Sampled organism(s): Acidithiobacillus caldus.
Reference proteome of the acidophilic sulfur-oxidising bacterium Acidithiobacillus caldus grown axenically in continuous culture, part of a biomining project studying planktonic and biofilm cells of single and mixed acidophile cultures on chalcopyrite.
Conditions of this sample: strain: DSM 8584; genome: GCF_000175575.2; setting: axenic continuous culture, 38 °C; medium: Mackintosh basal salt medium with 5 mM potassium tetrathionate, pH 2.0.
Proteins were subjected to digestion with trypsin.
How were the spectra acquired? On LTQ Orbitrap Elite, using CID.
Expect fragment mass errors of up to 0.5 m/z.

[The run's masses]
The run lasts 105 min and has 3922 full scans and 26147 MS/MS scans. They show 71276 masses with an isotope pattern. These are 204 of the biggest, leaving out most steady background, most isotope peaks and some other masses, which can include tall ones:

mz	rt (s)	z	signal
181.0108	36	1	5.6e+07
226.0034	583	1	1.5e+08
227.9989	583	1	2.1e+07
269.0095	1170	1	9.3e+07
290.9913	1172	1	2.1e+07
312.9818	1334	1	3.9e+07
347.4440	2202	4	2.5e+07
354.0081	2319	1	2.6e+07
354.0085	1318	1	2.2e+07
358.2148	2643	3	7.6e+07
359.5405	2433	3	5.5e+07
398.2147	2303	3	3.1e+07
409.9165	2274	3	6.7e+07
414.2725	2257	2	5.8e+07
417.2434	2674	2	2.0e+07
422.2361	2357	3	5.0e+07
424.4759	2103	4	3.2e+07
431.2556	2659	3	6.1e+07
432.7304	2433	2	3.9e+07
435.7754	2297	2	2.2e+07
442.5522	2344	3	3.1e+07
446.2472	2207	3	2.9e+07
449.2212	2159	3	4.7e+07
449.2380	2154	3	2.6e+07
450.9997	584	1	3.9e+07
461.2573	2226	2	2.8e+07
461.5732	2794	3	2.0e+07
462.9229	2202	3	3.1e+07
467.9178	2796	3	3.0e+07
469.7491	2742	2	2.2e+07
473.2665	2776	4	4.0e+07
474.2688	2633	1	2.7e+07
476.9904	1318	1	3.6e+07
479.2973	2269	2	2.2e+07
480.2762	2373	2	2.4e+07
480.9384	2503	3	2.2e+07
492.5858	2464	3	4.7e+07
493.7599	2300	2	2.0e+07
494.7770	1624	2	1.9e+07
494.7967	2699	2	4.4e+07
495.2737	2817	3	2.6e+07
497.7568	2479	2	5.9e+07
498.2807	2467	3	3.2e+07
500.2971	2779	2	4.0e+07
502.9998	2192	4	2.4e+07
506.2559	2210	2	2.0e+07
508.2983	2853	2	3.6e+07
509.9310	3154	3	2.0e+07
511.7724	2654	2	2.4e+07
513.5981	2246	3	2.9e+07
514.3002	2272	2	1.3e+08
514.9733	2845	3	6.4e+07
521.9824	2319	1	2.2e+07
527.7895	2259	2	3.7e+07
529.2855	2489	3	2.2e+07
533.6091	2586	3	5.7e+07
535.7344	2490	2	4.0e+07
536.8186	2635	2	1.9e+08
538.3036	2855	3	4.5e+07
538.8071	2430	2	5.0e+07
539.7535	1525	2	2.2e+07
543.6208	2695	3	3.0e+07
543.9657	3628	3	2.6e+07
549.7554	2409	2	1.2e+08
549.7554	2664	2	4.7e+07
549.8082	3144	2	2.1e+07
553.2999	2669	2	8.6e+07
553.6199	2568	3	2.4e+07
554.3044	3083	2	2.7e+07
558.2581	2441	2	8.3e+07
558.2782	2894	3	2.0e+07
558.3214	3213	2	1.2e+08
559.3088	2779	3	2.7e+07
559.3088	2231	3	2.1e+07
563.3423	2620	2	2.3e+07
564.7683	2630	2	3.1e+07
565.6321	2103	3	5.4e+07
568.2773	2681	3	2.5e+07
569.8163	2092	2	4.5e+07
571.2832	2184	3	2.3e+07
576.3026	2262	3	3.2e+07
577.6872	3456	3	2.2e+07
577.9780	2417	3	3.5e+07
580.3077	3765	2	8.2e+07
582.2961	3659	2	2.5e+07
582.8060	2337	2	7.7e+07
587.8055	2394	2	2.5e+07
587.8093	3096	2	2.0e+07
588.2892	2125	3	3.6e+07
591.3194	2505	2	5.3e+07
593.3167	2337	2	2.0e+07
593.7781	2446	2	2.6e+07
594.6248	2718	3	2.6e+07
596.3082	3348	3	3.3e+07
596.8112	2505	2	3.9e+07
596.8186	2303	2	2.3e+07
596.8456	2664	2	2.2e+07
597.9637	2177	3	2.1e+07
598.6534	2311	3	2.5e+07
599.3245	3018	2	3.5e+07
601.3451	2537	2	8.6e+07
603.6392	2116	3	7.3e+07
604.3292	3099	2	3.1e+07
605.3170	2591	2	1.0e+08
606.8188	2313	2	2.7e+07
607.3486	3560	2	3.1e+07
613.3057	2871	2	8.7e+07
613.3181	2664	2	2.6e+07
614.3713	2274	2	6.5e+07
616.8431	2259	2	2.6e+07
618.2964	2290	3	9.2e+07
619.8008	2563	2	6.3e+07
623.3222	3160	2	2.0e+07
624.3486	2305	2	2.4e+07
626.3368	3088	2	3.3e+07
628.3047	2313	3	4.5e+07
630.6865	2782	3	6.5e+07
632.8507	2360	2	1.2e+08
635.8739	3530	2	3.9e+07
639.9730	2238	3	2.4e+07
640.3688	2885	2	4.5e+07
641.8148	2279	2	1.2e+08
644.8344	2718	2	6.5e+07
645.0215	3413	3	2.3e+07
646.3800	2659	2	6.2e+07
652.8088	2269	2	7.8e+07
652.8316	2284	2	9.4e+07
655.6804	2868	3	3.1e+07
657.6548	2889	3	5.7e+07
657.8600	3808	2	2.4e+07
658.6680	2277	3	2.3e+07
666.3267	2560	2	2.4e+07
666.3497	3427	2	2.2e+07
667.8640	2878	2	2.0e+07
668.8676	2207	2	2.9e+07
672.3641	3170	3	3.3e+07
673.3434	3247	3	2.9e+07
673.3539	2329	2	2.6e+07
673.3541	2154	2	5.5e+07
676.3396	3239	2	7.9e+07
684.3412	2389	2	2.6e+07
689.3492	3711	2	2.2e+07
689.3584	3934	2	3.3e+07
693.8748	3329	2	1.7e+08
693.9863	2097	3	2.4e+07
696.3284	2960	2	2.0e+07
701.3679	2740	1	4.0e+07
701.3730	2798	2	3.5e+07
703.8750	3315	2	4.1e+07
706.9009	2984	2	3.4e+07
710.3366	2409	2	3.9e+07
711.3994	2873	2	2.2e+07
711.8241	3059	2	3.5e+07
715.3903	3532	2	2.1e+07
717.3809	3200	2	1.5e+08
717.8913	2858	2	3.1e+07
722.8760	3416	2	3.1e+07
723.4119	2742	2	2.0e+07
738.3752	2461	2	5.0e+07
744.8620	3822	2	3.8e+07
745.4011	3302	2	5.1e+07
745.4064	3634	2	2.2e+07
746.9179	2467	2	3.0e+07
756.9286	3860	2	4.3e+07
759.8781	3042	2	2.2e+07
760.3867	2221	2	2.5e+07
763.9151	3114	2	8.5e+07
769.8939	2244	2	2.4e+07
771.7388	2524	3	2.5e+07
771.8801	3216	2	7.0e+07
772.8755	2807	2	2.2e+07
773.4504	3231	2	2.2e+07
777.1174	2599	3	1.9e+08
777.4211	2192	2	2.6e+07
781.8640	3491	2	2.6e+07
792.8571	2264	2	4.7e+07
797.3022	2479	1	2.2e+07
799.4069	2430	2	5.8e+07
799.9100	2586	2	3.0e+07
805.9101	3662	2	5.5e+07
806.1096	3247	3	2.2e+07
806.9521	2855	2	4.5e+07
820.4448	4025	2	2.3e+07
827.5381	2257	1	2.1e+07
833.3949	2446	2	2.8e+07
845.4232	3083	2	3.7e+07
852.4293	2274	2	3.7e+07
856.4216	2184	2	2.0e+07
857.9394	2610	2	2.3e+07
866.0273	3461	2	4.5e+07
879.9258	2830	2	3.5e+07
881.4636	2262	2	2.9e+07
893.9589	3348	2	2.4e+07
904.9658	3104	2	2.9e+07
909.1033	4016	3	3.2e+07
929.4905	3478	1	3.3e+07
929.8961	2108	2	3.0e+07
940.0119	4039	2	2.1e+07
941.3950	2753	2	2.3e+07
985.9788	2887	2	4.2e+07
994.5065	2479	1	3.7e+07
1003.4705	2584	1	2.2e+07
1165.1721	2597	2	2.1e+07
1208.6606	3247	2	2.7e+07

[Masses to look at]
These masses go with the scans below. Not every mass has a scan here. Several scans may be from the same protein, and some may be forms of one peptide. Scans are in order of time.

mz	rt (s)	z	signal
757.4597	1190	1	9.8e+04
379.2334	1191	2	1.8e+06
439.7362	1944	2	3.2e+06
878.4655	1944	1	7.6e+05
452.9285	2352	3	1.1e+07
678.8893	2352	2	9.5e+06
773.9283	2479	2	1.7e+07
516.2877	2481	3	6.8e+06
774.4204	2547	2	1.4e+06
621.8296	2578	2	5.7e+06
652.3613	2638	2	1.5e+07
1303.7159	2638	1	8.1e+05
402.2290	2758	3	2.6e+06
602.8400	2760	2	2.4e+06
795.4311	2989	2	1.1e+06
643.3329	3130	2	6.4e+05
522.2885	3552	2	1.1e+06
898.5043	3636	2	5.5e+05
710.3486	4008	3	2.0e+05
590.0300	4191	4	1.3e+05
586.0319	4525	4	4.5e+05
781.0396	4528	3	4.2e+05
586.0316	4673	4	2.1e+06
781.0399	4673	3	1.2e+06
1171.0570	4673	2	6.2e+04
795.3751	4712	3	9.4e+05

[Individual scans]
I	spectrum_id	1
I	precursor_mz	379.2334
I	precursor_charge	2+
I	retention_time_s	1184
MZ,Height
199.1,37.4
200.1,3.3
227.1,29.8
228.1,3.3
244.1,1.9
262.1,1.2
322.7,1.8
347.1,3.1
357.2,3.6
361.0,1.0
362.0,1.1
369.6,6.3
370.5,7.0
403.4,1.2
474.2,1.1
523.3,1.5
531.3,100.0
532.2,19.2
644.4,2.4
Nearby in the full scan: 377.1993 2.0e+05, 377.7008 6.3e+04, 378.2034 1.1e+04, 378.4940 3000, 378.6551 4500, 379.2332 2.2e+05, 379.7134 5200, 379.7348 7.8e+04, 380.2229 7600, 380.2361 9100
Peptide candidates:
1. LIGAQQK, probability 0.99
From: DUF302 domain-containing protein (BAE27_09460, A0A1E7YLV3)
Annotation: 531.3: y5+, 644.4: y6+, 227.1: b2+, 199.1: a2+, 532.2: y5+ 13C

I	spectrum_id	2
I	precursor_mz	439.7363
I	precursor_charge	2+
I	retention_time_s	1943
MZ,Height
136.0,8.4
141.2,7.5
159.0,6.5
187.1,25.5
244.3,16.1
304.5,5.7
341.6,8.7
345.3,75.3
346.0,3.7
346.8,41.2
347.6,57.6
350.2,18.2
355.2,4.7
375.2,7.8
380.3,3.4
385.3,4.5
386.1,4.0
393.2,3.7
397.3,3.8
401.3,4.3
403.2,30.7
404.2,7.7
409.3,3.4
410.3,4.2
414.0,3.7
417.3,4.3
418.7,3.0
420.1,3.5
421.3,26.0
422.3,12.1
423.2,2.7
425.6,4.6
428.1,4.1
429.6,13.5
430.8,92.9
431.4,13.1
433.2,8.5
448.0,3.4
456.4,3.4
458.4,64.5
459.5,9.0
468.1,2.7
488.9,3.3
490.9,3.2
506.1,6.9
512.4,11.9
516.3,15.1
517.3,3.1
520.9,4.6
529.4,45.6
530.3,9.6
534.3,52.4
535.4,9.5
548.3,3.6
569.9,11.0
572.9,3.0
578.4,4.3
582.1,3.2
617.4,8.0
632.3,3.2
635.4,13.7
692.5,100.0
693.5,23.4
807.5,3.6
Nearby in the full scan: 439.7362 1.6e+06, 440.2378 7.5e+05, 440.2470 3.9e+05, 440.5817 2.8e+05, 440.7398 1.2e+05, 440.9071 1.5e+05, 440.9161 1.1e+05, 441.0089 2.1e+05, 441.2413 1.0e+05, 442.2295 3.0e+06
Peptide candidates:
1. ADYALTPK, probability 0.99
From: DUF302 domain-containing protein (BAE27_09460, A0A1E7YLV3)
Annotation: 244.3: y2+, 345.3: y3+, 458.4: y4+, 529.4: y5+, 692.5: y6+, 346.8: y6++, 807.5: y7+, 187.1: b2+, 350.2: b3+, 421.3: b4+, 534.3: b5+, 635.4: b6+, 512.4: y5-NH3+, 403.2: b4-H2O+, 516.3: b5-H2O+, 617.4: b6-H2O+, 430.8: precursor-H2O++, 404.2: b4-H2O+ 13C, 459.5: y4+ 13C, 517.3: b5-H2O+ 13C, 530.3: y5+ 13C, 535.4: b5+ 13C, 693.5: y6+ 13C

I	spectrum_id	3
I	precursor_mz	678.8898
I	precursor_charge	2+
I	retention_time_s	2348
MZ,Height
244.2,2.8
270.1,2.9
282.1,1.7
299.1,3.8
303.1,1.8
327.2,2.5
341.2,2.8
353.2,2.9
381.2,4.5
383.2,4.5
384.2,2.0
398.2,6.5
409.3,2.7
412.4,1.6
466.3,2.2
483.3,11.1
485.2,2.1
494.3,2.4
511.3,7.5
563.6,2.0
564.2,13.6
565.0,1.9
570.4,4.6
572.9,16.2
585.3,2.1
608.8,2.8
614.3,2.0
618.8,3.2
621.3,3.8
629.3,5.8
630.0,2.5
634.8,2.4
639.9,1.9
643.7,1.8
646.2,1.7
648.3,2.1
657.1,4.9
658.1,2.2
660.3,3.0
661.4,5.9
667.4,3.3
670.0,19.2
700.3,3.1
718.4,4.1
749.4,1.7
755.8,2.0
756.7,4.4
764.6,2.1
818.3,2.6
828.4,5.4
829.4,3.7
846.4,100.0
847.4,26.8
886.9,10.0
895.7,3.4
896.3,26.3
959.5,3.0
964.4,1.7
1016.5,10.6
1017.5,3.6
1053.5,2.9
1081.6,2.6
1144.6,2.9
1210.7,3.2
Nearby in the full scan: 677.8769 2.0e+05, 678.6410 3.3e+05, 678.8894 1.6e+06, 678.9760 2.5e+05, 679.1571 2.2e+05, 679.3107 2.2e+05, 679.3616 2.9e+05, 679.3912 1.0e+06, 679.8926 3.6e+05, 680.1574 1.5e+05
Peptide candidates:
1. VLQGIPMSRVEK, probability 0.99
From: DUF302 domain-containing protein (BAE27_09460, A0A1E7YLV3)
Annotation: 846.4: y7+, 959.5: y8+, 1016.5: y9+, 1144.6: y10+, 572.9: y10++, 629.3: y11++, 341.2: b3+, 398.2: b4+, 511.3: b5+, 1081.6: b10+, 1210.7: b11+, 828.4: y7-H2O+, 381.2: b4-NH3+, 494.3: b5-NH3+, 483.3: a5+, 564.2: y10-H2O++ or y10-NH3++, 670.0: precursor-H2O++, 847.4: y7+ 13C, 1017.5: y9+ 13C

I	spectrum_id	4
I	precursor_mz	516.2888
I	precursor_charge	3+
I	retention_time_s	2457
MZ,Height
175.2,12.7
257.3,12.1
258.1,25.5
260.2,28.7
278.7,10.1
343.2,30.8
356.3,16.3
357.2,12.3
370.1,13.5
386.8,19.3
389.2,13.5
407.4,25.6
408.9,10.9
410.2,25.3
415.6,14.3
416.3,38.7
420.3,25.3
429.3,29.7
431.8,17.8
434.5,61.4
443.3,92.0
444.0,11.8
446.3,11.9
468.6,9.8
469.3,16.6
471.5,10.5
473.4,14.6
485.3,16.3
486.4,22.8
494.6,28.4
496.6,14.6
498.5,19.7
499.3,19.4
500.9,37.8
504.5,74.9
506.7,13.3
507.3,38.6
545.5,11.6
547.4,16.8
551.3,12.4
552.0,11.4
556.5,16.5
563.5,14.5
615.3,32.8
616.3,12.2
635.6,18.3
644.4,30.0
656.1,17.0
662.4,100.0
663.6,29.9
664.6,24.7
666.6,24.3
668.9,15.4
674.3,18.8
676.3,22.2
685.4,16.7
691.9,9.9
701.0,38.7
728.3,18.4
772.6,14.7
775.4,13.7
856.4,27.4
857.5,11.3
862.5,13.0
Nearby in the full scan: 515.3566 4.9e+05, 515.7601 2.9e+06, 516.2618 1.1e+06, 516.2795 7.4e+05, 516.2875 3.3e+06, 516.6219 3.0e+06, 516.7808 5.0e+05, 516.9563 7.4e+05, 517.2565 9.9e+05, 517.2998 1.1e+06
Peptide candidates:
1. SRQIAESLDTSVIK, probability 0.99
From: DUF302 domain-containing protein (BAE27_09460, A0A1E7YLV3)
Annotation: 260.2: y2+, 446.3: y4+, 547.4: y5+, 662.4: y6+, 775.4: y7+, 862.5: y8+, 431.8: y8++, 485.3: b4+, 556.5: b5+, 278.7: b5++, 685.4: b6+, 343.2: b6++, 386.8: b7++, 443.3: b8++, 500.9: b9++, 551.3: b10++, 644.4: b12++, 701.0: b13++, 429.3: y4-NH3+, 434.5: b8-H2O++, 663.6: y6+ 13C

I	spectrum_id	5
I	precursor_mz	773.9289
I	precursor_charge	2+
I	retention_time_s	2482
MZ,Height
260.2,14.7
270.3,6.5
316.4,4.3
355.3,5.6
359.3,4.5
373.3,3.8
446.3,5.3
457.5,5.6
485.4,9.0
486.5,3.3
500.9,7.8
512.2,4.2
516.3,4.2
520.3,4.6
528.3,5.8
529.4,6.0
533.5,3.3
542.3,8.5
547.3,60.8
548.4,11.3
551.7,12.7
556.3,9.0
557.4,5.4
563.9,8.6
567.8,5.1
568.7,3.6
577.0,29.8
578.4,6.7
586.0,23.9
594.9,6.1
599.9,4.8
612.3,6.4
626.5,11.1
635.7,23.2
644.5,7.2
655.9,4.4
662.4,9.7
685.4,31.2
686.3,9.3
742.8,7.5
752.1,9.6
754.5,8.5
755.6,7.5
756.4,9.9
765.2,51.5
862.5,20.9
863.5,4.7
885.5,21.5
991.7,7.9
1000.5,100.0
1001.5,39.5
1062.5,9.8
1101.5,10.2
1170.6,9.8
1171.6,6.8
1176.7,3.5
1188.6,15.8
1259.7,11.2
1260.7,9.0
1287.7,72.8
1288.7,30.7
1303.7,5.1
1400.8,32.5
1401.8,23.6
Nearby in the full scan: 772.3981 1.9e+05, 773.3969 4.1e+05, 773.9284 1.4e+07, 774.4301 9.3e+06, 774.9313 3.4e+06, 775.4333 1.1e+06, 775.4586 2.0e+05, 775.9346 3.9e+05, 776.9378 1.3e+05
Same neutral mass as scan 4, in a different charge state and at about the same time. The peaks in common include scan 4's b4+, b5+, b6+, y2+, y4+, y5+, y6+ and y8+.
Peptide candidates:
1. SRQIAESLDTSVIK, probability 0.99
From: DUF302 domain-containing protein (BAE27_09460, A0A1E7YLV3)
Annotation: 260.2: y2+, 359.3: y3+, 446.3: y4+, 547.3: y5+, 662.4: y6+, 862.5: y8+, 1062.5: y10+, 1303.7: y12+, 485.4: b4+, 556.3: b5+, 685.4: b6+, 885.5: b8+, 1000.5: b9+, 1101.5: b10+, 1188.6: b11+, 1287.7: b12+, 1400.8: b13+, 529.4: y5-H2O+, 355.3: b3-NH3+, 754.5: b7-H2O+, 1170.6: b11-H2O+, 528.3: a5+, 765.2: precursor-H2O++, 486.5: b4+ 13C, 548.4: y5+ 13C, 686.3: b6+ 13C, 863.5: y8+ 13C, 1001.5: b9+ 13C, 1288.7: b12+ 13C, 1401.8: b13+ 13C

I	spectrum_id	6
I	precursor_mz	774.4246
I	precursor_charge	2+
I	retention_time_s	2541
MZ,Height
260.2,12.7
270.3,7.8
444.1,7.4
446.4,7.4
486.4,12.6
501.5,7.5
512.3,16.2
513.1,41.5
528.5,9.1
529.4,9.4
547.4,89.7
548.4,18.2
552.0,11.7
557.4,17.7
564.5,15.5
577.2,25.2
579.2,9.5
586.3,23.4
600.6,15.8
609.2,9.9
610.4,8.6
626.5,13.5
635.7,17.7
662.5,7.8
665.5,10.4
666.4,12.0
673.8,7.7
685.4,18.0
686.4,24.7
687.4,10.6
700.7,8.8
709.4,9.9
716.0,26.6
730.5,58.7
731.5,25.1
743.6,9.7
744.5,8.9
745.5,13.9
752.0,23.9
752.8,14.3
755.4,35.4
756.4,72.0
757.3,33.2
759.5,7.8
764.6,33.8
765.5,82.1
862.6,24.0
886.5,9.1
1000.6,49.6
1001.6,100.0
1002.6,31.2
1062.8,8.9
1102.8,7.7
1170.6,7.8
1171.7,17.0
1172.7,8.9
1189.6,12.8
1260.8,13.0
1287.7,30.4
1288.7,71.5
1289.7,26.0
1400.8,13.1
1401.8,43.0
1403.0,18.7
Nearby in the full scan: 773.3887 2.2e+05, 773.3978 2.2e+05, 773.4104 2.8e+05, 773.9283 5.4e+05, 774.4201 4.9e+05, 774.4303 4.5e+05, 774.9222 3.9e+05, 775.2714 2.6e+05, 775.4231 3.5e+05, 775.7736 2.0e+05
Against scan 4, this peptide measures about 0.99 Da heavier. The peaks in common include that scan's y2+, y4+, y5+, y6+ and y8+.
Peptide candidates:
1. SRQ[+0.9840]IAESLDTSVIK, probability 0.95
From: DUF302 domain-containing protein (BAE27_09460, A0A1E7YLV3)
Annotation: 260.2: y2+, 446.4: y4+, 547.4: y5+, 662.5: y6+, 862.6: y8+, 1062.8: y10+, 486.4: b4+, 557.4: b5+, 686.4: b6+, 886.5: b8+, 1001.6: b9+, 501.5: b9++, 1102.8: b10+, 552.0: b10++, 1189.6: b11+, 1288.7: b12+, 1401.8: b13+, 1287.7: y12-NH3+, 755.4: b7-H2O+, 756.4: b7-NH3+, 1171.7: b11-H2O+, 745.5: a7+, 529.4: a5+ or y5-H2O+, 765.5: precursor-H2O++, 548.4: y5+ 13C, 687.4: b6+ 13C, 757.3: b7-NH3+ 13C, 1002.6: b9+ 13C, 1172.7: b11-H2O+ 13C, 1289.7: b12+ 13C, 1403.0: b13+ 13C

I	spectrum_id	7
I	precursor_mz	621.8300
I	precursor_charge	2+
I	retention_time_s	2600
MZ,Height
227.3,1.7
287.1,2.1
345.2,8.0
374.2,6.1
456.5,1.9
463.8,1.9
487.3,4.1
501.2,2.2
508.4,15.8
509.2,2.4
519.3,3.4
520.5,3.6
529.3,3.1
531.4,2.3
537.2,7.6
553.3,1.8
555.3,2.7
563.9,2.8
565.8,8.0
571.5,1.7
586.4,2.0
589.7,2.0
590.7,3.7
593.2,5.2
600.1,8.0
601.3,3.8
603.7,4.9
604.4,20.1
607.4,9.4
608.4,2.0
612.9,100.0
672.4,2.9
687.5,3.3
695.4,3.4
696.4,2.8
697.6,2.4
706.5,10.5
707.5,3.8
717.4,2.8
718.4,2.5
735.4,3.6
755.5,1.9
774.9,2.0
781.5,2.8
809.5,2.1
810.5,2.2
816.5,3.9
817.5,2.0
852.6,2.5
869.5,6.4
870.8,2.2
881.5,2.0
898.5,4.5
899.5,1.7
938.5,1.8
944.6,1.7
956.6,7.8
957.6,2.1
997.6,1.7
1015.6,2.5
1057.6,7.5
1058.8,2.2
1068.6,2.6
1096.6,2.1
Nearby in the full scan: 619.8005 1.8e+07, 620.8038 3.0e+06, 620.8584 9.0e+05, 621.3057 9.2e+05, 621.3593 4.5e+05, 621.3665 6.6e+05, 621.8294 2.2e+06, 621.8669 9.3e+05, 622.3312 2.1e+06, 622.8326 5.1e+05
Peptide candidates:
1. GQTSYVVYGLR, probability 0.99
From: DUF302 domain-containing protein (BAE27_09460, A0A1E7YLV3)
Annotation: 345.2: y3+, 508.4: y4+, 607.4: y5+, 706.5: y6+, 869.5: y7+, 956.6: y8+, 1057.6: y9+, 529.3: y9++, 287.1: b3+, 374.2: b4+, 537.2: b5+, 735.4: b7+, 898.5: b8+, 1068.6: b10+, 519.3: b5-H2O+, 717.4: b7-H2O+, 881.5: b8-NH3+, 612.9: precursor-H2O++, 509.2: y4+ 13C, 608.4: y5+ 13C, 899.5: b8+ 13C, 957.6: y8+ 13C, 1058.8: y9+ 13C

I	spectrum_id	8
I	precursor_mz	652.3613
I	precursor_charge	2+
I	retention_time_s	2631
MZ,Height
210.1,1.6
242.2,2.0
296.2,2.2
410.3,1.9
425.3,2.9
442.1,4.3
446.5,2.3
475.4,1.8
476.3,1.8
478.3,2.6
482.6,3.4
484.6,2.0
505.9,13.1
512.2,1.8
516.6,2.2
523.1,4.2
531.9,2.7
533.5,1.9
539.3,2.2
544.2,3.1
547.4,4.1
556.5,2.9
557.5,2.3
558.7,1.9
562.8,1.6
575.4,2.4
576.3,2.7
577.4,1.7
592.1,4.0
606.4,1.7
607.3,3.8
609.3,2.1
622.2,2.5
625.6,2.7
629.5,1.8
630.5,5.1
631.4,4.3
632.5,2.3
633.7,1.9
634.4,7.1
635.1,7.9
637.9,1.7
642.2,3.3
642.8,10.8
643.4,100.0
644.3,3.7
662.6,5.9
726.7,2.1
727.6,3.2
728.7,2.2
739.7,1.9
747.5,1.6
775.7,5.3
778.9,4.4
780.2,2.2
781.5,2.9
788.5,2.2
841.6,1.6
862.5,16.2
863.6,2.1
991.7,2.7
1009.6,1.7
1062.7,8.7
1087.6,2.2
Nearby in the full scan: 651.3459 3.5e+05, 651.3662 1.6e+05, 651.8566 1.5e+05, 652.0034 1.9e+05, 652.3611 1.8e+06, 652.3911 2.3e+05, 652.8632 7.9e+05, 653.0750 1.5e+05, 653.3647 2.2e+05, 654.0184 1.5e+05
Against scan 5, the neutral mass is about 243.14 Da lighter. Recurring here: scan 5's y4+, y5+, y6+, y8+ and y10+.
Peptide candidates:
1. QIAESLDTSVIK, probability 0.99
From: DUF302 domain-containing protein (BAE27_09460, A0A1E7YLV3)
Annotation: 446.5: y4+, 547.4: y5+, 662.6: y6+, 775.7: y7+, 862.5: y8+, 991.7: y9+, 1062.7: y10+, 531.9: y10++, 296.2: b3-NH3+, 425.3: b4-NH3+, 643.4: precursor-H2O++, 863.6: y8+ 13C

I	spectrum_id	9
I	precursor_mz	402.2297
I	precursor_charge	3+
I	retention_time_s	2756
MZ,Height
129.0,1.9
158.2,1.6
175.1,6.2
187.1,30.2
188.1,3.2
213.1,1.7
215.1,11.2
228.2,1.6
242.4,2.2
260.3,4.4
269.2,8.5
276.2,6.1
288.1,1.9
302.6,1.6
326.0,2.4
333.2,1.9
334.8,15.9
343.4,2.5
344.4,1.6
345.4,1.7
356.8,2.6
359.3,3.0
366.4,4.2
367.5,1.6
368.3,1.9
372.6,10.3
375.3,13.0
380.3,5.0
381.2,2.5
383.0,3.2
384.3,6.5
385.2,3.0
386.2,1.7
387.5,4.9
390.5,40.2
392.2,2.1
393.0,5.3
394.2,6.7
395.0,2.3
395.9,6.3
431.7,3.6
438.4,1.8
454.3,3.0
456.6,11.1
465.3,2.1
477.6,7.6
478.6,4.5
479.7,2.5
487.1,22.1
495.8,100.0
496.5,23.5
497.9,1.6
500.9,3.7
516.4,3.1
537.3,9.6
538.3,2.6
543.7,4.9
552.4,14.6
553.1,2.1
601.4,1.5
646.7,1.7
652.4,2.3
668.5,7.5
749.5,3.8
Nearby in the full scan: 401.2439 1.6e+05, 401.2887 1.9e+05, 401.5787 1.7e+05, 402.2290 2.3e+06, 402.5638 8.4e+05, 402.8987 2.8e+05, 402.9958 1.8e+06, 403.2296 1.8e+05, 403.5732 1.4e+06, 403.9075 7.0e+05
Peptide candidates:
1. TLKIPDFNTR, probability 0.99
From: DUF302 domain-containing protein (BAE27_09460, A0A1E7YLV3)
Annotation: 175.1: y1+, 276.2: y2+, 390.5: y3+, 537.3: y4+, 652.4: y5+, 749.5: y6+, 375.3: y6++, 495.8: y8++, 552.4: y9++, 215.1: b2+, 343.4: b3+, 668.5: b6+, 334.8: b6++, 187.1: a2+, 269.2: y4++ or b5-NH3++, 456.6: b8-H2O++ or b4+, 487.1: y8-H2O++ or y8-NH3++, 538.3: y4+ 13C

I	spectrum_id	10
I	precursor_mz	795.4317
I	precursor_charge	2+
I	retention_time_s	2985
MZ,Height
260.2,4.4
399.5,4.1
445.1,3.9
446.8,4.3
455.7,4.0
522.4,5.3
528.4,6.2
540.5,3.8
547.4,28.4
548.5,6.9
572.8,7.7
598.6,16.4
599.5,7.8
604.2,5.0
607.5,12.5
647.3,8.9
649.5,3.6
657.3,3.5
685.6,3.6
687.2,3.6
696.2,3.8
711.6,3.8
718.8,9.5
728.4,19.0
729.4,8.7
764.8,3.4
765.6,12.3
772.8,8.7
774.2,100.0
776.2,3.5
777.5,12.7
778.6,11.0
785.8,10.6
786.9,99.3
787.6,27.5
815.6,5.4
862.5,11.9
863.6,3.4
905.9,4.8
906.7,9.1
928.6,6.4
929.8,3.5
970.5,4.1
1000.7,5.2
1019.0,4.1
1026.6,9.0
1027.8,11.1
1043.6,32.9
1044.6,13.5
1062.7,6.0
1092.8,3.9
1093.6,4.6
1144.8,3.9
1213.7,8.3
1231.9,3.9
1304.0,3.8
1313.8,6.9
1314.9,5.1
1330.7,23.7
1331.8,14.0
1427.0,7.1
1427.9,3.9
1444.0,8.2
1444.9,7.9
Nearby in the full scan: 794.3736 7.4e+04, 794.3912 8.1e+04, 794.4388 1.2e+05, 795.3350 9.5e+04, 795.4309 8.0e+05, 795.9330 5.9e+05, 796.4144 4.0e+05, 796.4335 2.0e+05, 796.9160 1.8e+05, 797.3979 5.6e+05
Against scan 4, this peptide measures about 43.00 Da heavier. Shared peaks include scan 4's y2+, y5+ and y8+. Shifted by that mass: scan 4's b4+ to 528.4, b6+ to 728.4.
Peptide candidates:
1. [+43.0058]-SRQIAESLDTSVIK, probability 0.80
From: DUF302 domain-containing protein (BAE27_09460, A0A1E7YLV3), if the peptide is right
Annotation: 260.2: y2+, 547.4: y5+, 862.5: y8+, 1062.7: y10+, 528.4: b4+, 728.4: b6+, 815.6: b7+, 928.6: b8+, 1043.6: b9+, 1330.7: b12+, 1444.0: b13+, 1026.6: b9-NH3+, 1213.7: b11-H2O+, 607.5: b11-H2O++, 1313.8: b12-NH3+, 548.5: y5+ 13C, 729.4: b6+ 13C, 863.6: y8+ 13C, 929.8: b8+ 13C, 1314.9: b12-NH3+ 13C, 1331.8: b12+ 13C, 1444.9: b13+ 13C

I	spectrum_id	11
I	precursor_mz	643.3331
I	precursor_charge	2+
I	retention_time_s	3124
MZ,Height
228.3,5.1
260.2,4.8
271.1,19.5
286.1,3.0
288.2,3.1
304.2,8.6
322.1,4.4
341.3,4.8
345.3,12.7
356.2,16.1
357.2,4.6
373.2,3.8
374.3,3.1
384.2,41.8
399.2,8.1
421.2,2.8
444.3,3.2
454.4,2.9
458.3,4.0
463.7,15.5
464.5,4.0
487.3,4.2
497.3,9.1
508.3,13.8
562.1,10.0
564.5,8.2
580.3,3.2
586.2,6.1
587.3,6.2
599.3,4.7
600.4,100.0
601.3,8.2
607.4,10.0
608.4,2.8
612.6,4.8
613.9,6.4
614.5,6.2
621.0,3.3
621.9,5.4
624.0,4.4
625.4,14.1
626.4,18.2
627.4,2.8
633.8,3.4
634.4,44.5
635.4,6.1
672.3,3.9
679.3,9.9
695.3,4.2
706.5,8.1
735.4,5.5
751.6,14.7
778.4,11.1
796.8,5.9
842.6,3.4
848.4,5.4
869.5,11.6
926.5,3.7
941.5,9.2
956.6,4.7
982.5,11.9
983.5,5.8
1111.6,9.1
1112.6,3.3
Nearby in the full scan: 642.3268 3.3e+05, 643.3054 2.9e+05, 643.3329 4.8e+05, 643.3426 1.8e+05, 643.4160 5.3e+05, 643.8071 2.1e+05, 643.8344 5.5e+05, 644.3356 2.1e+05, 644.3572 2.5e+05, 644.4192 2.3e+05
Against scan 7, this peptide measures about 43.01 Da heavier. The peaks in common include scan 7's y3+, y4+, y5+, y6+, y7+ and y8+. Shifted by that mass: that scan's b5+ to 580.3, b7+ to 778.4, b8+ to 941.5, b10+ to 1111.6.
Peptide candidates:
1. [+43.0058]-GQTSYVVYGLR, probability 0.80
From: DUF302 domain-containing protein (BAE27_09460, A0A1E7YLV3), if the peptide is right
Annotation: 288.2: y2+, 345.3: y3+, 508.3: y4+, 607.4: y5+, 304.2: y5++, 706.5: y6+, 869.5: y7+, 956.6: y8+, 580.3: b5+, 679.3: b6+, 778.4: b7+, 941.5: b8+, 1111.6: b10+, 271.1: y2-NH3+, 399.2: b4-H2O+, 634.4: precursor-H2O++, 608.4: y5+ 13C, 1112.6: b10+ 13C

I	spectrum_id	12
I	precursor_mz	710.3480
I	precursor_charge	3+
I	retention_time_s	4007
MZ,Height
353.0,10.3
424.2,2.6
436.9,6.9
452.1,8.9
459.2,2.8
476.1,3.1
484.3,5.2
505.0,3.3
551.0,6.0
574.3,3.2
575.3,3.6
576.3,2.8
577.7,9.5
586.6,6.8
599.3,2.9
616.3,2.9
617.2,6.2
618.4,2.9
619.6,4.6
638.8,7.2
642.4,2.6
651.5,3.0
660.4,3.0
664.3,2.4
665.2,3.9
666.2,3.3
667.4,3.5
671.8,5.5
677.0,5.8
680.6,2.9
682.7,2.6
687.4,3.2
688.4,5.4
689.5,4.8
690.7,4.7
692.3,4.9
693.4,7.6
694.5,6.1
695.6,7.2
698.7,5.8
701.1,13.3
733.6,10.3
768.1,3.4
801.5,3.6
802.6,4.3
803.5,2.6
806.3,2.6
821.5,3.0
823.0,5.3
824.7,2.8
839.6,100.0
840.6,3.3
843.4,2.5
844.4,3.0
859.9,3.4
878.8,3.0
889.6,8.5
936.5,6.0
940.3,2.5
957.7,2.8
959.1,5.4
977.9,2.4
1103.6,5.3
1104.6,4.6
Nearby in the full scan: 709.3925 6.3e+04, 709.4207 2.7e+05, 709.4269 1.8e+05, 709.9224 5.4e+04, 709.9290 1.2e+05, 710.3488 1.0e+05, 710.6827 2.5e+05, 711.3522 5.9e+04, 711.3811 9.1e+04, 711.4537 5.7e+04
Peptide candidates: unidentified

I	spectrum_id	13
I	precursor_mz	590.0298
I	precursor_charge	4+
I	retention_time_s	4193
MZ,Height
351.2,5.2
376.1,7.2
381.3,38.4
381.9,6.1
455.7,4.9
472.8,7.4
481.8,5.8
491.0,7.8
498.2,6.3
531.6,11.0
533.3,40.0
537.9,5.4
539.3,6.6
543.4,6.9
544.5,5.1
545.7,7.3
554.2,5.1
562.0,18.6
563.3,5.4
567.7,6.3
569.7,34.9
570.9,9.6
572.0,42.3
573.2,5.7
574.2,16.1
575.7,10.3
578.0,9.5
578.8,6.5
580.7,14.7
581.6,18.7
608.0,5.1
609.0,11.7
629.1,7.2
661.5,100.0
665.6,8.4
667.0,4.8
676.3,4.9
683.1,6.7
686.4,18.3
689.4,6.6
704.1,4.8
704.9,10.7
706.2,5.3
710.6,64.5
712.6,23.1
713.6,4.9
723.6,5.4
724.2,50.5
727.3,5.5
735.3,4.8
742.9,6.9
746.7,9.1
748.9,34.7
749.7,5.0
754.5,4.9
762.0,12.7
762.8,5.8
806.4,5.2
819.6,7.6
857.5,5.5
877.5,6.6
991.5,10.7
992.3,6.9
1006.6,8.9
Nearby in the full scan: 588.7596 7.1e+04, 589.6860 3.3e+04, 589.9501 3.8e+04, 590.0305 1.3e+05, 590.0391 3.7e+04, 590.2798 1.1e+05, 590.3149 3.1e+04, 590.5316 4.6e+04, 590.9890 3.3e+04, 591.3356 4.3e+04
Peptide candidates:
1. IDM[+15.9949]PMAAAAHEVESVLHDGGYK, probability 0.75
2. IDMPM[+15.9949]AAAAHEVESVLHDGGYK, probability 0.20
From: DUF302 domain-containing protein (BAE27_09460, A0A1E7YLV3)
Annotation (first sequence): 539.3: y5+, 676.3: y6+, 667.0: y12++, 806.4: y15++, 562.0: y16+++, 877.5: y17++, 991.5: y19++, 661.5: y19+++, 710.6: y20+++, 748.9: y21+++, 376.1: b3+, 578.0: b11++, 762.0: y14-H2O++

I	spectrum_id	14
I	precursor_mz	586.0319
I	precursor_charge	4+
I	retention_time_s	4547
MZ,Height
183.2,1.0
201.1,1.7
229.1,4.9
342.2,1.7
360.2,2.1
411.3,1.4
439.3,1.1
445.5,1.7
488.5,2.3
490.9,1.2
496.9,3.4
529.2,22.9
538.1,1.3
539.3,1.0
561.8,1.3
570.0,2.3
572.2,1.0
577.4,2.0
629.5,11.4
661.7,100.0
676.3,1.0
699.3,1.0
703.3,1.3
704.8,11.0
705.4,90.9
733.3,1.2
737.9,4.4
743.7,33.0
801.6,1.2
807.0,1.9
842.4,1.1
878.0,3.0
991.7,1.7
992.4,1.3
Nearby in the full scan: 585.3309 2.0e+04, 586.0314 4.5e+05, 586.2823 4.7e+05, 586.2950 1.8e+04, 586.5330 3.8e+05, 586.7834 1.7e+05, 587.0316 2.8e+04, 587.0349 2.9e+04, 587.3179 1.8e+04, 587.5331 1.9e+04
Peptide candidates:
1. IDMPMAAAAHEVESVLHDGGYK, probability 0.99
From: DUF302 domain-containing protein (BAE27_09460, A0A1E7YLV3)
Annotation: 488.5: y9++, 661.7: y19+++, 705.4: y20+++, 743.7: y21+++, 229.1: b2+, 360.2: b3+, 570.0: b11++

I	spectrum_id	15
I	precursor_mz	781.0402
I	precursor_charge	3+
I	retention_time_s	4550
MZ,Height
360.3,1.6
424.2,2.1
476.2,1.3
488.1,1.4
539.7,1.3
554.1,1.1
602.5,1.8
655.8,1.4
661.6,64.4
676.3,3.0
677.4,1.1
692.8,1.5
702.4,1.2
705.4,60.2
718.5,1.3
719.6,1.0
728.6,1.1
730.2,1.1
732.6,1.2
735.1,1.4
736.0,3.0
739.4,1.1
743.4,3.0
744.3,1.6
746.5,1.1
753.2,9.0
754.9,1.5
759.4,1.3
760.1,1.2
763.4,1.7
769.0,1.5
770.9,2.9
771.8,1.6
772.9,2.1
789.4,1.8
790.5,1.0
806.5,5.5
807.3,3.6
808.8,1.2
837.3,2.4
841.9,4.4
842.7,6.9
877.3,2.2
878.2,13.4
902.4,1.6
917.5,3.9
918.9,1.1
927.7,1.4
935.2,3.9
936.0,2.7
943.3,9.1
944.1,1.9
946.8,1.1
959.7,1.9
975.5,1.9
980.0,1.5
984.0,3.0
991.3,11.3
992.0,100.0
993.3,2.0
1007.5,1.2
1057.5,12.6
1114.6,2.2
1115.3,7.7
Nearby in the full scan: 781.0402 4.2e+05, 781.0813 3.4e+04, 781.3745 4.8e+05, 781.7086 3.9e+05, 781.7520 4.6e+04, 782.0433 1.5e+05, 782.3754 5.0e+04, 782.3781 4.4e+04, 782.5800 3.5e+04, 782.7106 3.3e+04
The same neutral mass as scan 14, at another charge and at about the same time. Shared peaks include that scan's y19+++, y20+++ and y21+++.
Peptide candidates:
1. IDMPMAAAAHEVESVLHDGGYK, probability 0.90
From: DUF302 domain-containing protein (BAE27_09460, A0A1E7YLV3)
Annotation: 424.2: y4+, 676.3: y6+, 770.9: y14++, 806.5: y15++, 841.9: y16++, 877.3: y17++, 943.3: y18++, 661.6: y19+++, 1057.5: y20++, 705.4: y20+++, 1114.6: y21++, 743.4: y21+++, 991.3: y19++ or b10-H2O+, 677.4: y6+ 13C

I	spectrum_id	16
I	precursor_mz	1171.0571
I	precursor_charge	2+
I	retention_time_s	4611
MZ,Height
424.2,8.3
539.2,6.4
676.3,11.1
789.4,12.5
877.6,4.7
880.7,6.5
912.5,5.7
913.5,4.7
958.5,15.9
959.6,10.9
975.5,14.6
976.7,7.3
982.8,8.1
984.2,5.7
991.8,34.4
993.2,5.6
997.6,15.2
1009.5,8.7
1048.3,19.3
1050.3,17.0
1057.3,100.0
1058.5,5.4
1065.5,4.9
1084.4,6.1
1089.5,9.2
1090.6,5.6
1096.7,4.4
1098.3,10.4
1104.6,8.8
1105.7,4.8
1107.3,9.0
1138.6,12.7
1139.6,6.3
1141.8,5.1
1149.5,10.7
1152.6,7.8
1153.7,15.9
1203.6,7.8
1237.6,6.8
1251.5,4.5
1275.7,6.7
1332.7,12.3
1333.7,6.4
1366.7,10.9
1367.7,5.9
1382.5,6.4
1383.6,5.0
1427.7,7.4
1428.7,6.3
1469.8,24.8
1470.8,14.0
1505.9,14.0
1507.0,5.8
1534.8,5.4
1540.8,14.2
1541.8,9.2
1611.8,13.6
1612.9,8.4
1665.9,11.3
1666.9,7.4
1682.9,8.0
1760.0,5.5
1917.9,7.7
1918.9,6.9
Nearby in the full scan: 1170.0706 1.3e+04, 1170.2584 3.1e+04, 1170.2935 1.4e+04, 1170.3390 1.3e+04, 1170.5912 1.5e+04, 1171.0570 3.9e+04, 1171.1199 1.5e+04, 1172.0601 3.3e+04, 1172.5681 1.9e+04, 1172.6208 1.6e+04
The same neutral mass as scan 15, at another charge. Shared peaks include that scan's y4+, y6+, y17++ and y20++.
Peptide candidates:
1. IDMPMAAAAHEVESVLHDGGYK, probability 0.99
From: DUF302 domain-containing protein (BAE27_09460, A0A1E7YLV3)
Annotation: 424.2: y4+, 539.2: y5+, 676.3: y6+, 789.4: y7+, 975.5: y9+, 1104.6: y10+, 1203.6: y11+, 1332.7: y12+, 1469.8: y13+, 1540.8: y14+, 1611.8: y15+, 1682.9: y16+, 877.6: y17++, 991.8: y19++, 1057.3: y20++, 1009.5: b10+, 1138.6: b11+, 1237.6: b12+, 1366.7: b13+, 1665.9: b16+, 1917.9: b18+, 1098.3: b21++, 958.5: y9-NH3+, 1048.3: y20-H2O++, 1534.8: b15-H2O+, 959.6: y9-NH3+ 13C, 976.7: y9+ 13C, 1105.7: y10+ 13C, 1139.6: b11+ 13C, 1333.7: y12+ 13C, 1367.7: b13+ 13C, 1470.8: y13+ 13C, 1541.8: y14+ 13C, 1612.9: y15+ 13C, 1666.9: b16+ 13C, 1918.9: b18+ 13C

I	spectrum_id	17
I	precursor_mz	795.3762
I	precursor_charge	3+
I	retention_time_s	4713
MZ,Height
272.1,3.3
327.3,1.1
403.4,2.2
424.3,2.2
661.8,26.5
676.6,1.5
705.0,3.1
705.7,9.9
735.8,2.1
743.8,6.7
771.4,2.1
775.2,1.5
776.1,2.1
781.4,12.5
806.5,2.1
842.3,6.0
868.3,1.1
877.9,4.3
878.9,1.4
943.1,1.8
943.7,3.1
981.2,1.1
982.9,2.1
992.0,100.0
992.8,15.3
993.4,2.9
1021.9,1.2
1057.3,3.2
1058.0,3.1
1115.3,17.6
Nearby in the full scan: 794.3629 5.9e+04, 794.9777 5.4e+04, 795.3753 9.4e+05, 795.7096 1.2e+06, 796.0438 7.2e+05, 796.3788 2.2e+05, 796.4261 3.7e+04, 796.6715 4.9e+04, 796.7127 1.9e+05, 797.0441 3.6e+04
Peptide candidates:
1. [+43.0058]-IDMPMAAAAHEVESVLHDGGYK, probability 0.40
From: DUF302 domain-containing protein (BAE27_09460, A0A1E7YLV3), if the peptide is right
Annotation: 424.3: y4+, 735.8: y13++, 806.5: y15++, 842.3: y16++, 877.9: y17++, 992.0: y19++, 661.8: y19+++, 1057.3: y20++, 743.8: y21+++, 272.1: b2+, 403.4: b3+, 705.7: b13++

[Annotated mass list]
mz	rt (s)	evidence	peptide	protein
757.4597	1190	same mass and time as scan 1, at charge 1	LIGAQQK	DUF302 domain-containing protein (A0A1E7YLV3)
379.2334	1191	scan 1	LIGAQQK	DUF302 domain-containing protein (A0A1E7YLV3)
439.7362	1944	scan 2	ADYALTPK	DUF302 domain-containing protein (A0A1E7YLV3)
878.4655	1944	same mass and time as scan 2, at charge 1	ADYALTPK	DUF302 domain-containing protein (A0A1E7YLV3)
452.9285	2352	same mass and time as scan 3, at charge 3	VLQGIPMSRVEK	DUF302 domain-containing protein (A0A1E7YLV3)
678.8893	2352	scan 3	VLQGIPMSRVEK	DUF302 domain-containing protein (A0A1E7YLV3)
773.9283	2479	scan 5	SRQIAESLDTSVIK	DUF302 domain-containing protein (A0A1E7YLV3)
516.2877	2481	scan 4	SRQIAESLDTSVIK	DUF302 domain-containing protein (A0A1E7YLV3)
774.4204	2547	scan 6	SRQ[+0.9840]IAESLDTSVIK	DUF302 domain-containing protein (A0A1E7YLV3)
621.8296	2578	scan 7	GQTSYVVYGLR	DUF302 domain-containing protein (A0A1E7YLV3)
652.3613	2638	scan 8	QIAESLDTSVIK	DUF302 domain-containing protein (A0A1E7YLV3)
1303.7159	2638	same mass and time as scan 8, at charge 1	QIAESLDTSVIK	DUF302 domain-containing protein (A0A1E7YLV3)
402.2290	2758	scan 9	TLKIPDFNTR	DUF302 domain-containing protein (A0A1E7YLV3)
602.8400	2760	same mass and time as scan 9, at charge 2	TLKIPDFNTR	DUF302 domain-containing protein (A0A1E7YLV3)
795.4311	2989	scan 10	[+43.0058]-SRQIAESLDTSVIK (uncertain)	DUF302 domain-containing protein (A0A1E7YLV3), if the peptide is right
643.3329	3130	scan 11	[+43.0058]-GQTSYVVYGLR (uncertain)	DUF302 domain-containing protein (A0A1E7YLV3), if the peptide is right
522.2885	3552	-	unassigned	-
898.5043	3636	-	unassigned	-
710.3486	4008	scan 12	unassigned	-
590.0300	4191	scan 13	IDM[+15.9949]PMAAAAHEVESVLHDGGYK (site uncertain)	DUF302 domain-containing protein (A0A1E7YLV3)
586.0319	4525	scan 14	IDMPMAAAAHEVESVLHDGGYK	DUF302 domain-containing protein (A0A1E7YLV3)
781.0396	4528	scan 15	IDMPMAAAAHEVESVLHDGGYK	DUF302 domain-containing protein (A0A1E7YLV3)
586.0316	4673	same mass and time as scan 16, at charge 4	IDMPMAAAAHEVESVLHDGGYK	DUF302 domain-containing protein (A0A1E7YLV3)
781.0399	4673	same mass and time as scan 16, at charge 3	IDMPMAAAAHEVESVLHDGGYK	DUF302 domain-containing protein (A0A1E7YLV3)
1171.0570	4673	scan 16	IDMPMAAAAHEVESVLHDGGYK	DUF302 domain-containing protein (A0A1E7YLV3)
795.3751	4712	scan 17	[+43.0058]-IDMPMAAAAHEVESVLHDGGYK (only a guess)	DUF302 domain-containing protein (A0A1E7YLV3), if the peptide is right

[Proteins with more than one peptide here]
- Scans 1, 2, 3, 4, 5, 6, 7, 8, 9, 13, 14, 15 and 16: 8 peptides of DUF302 domain-containing protein (BAE27_09460, A0A1E7YLV3). These scans cover residues 31-52, 62-78 and 118-162 of its 170 residues. Scans 10, 11 and 17 may belong here too.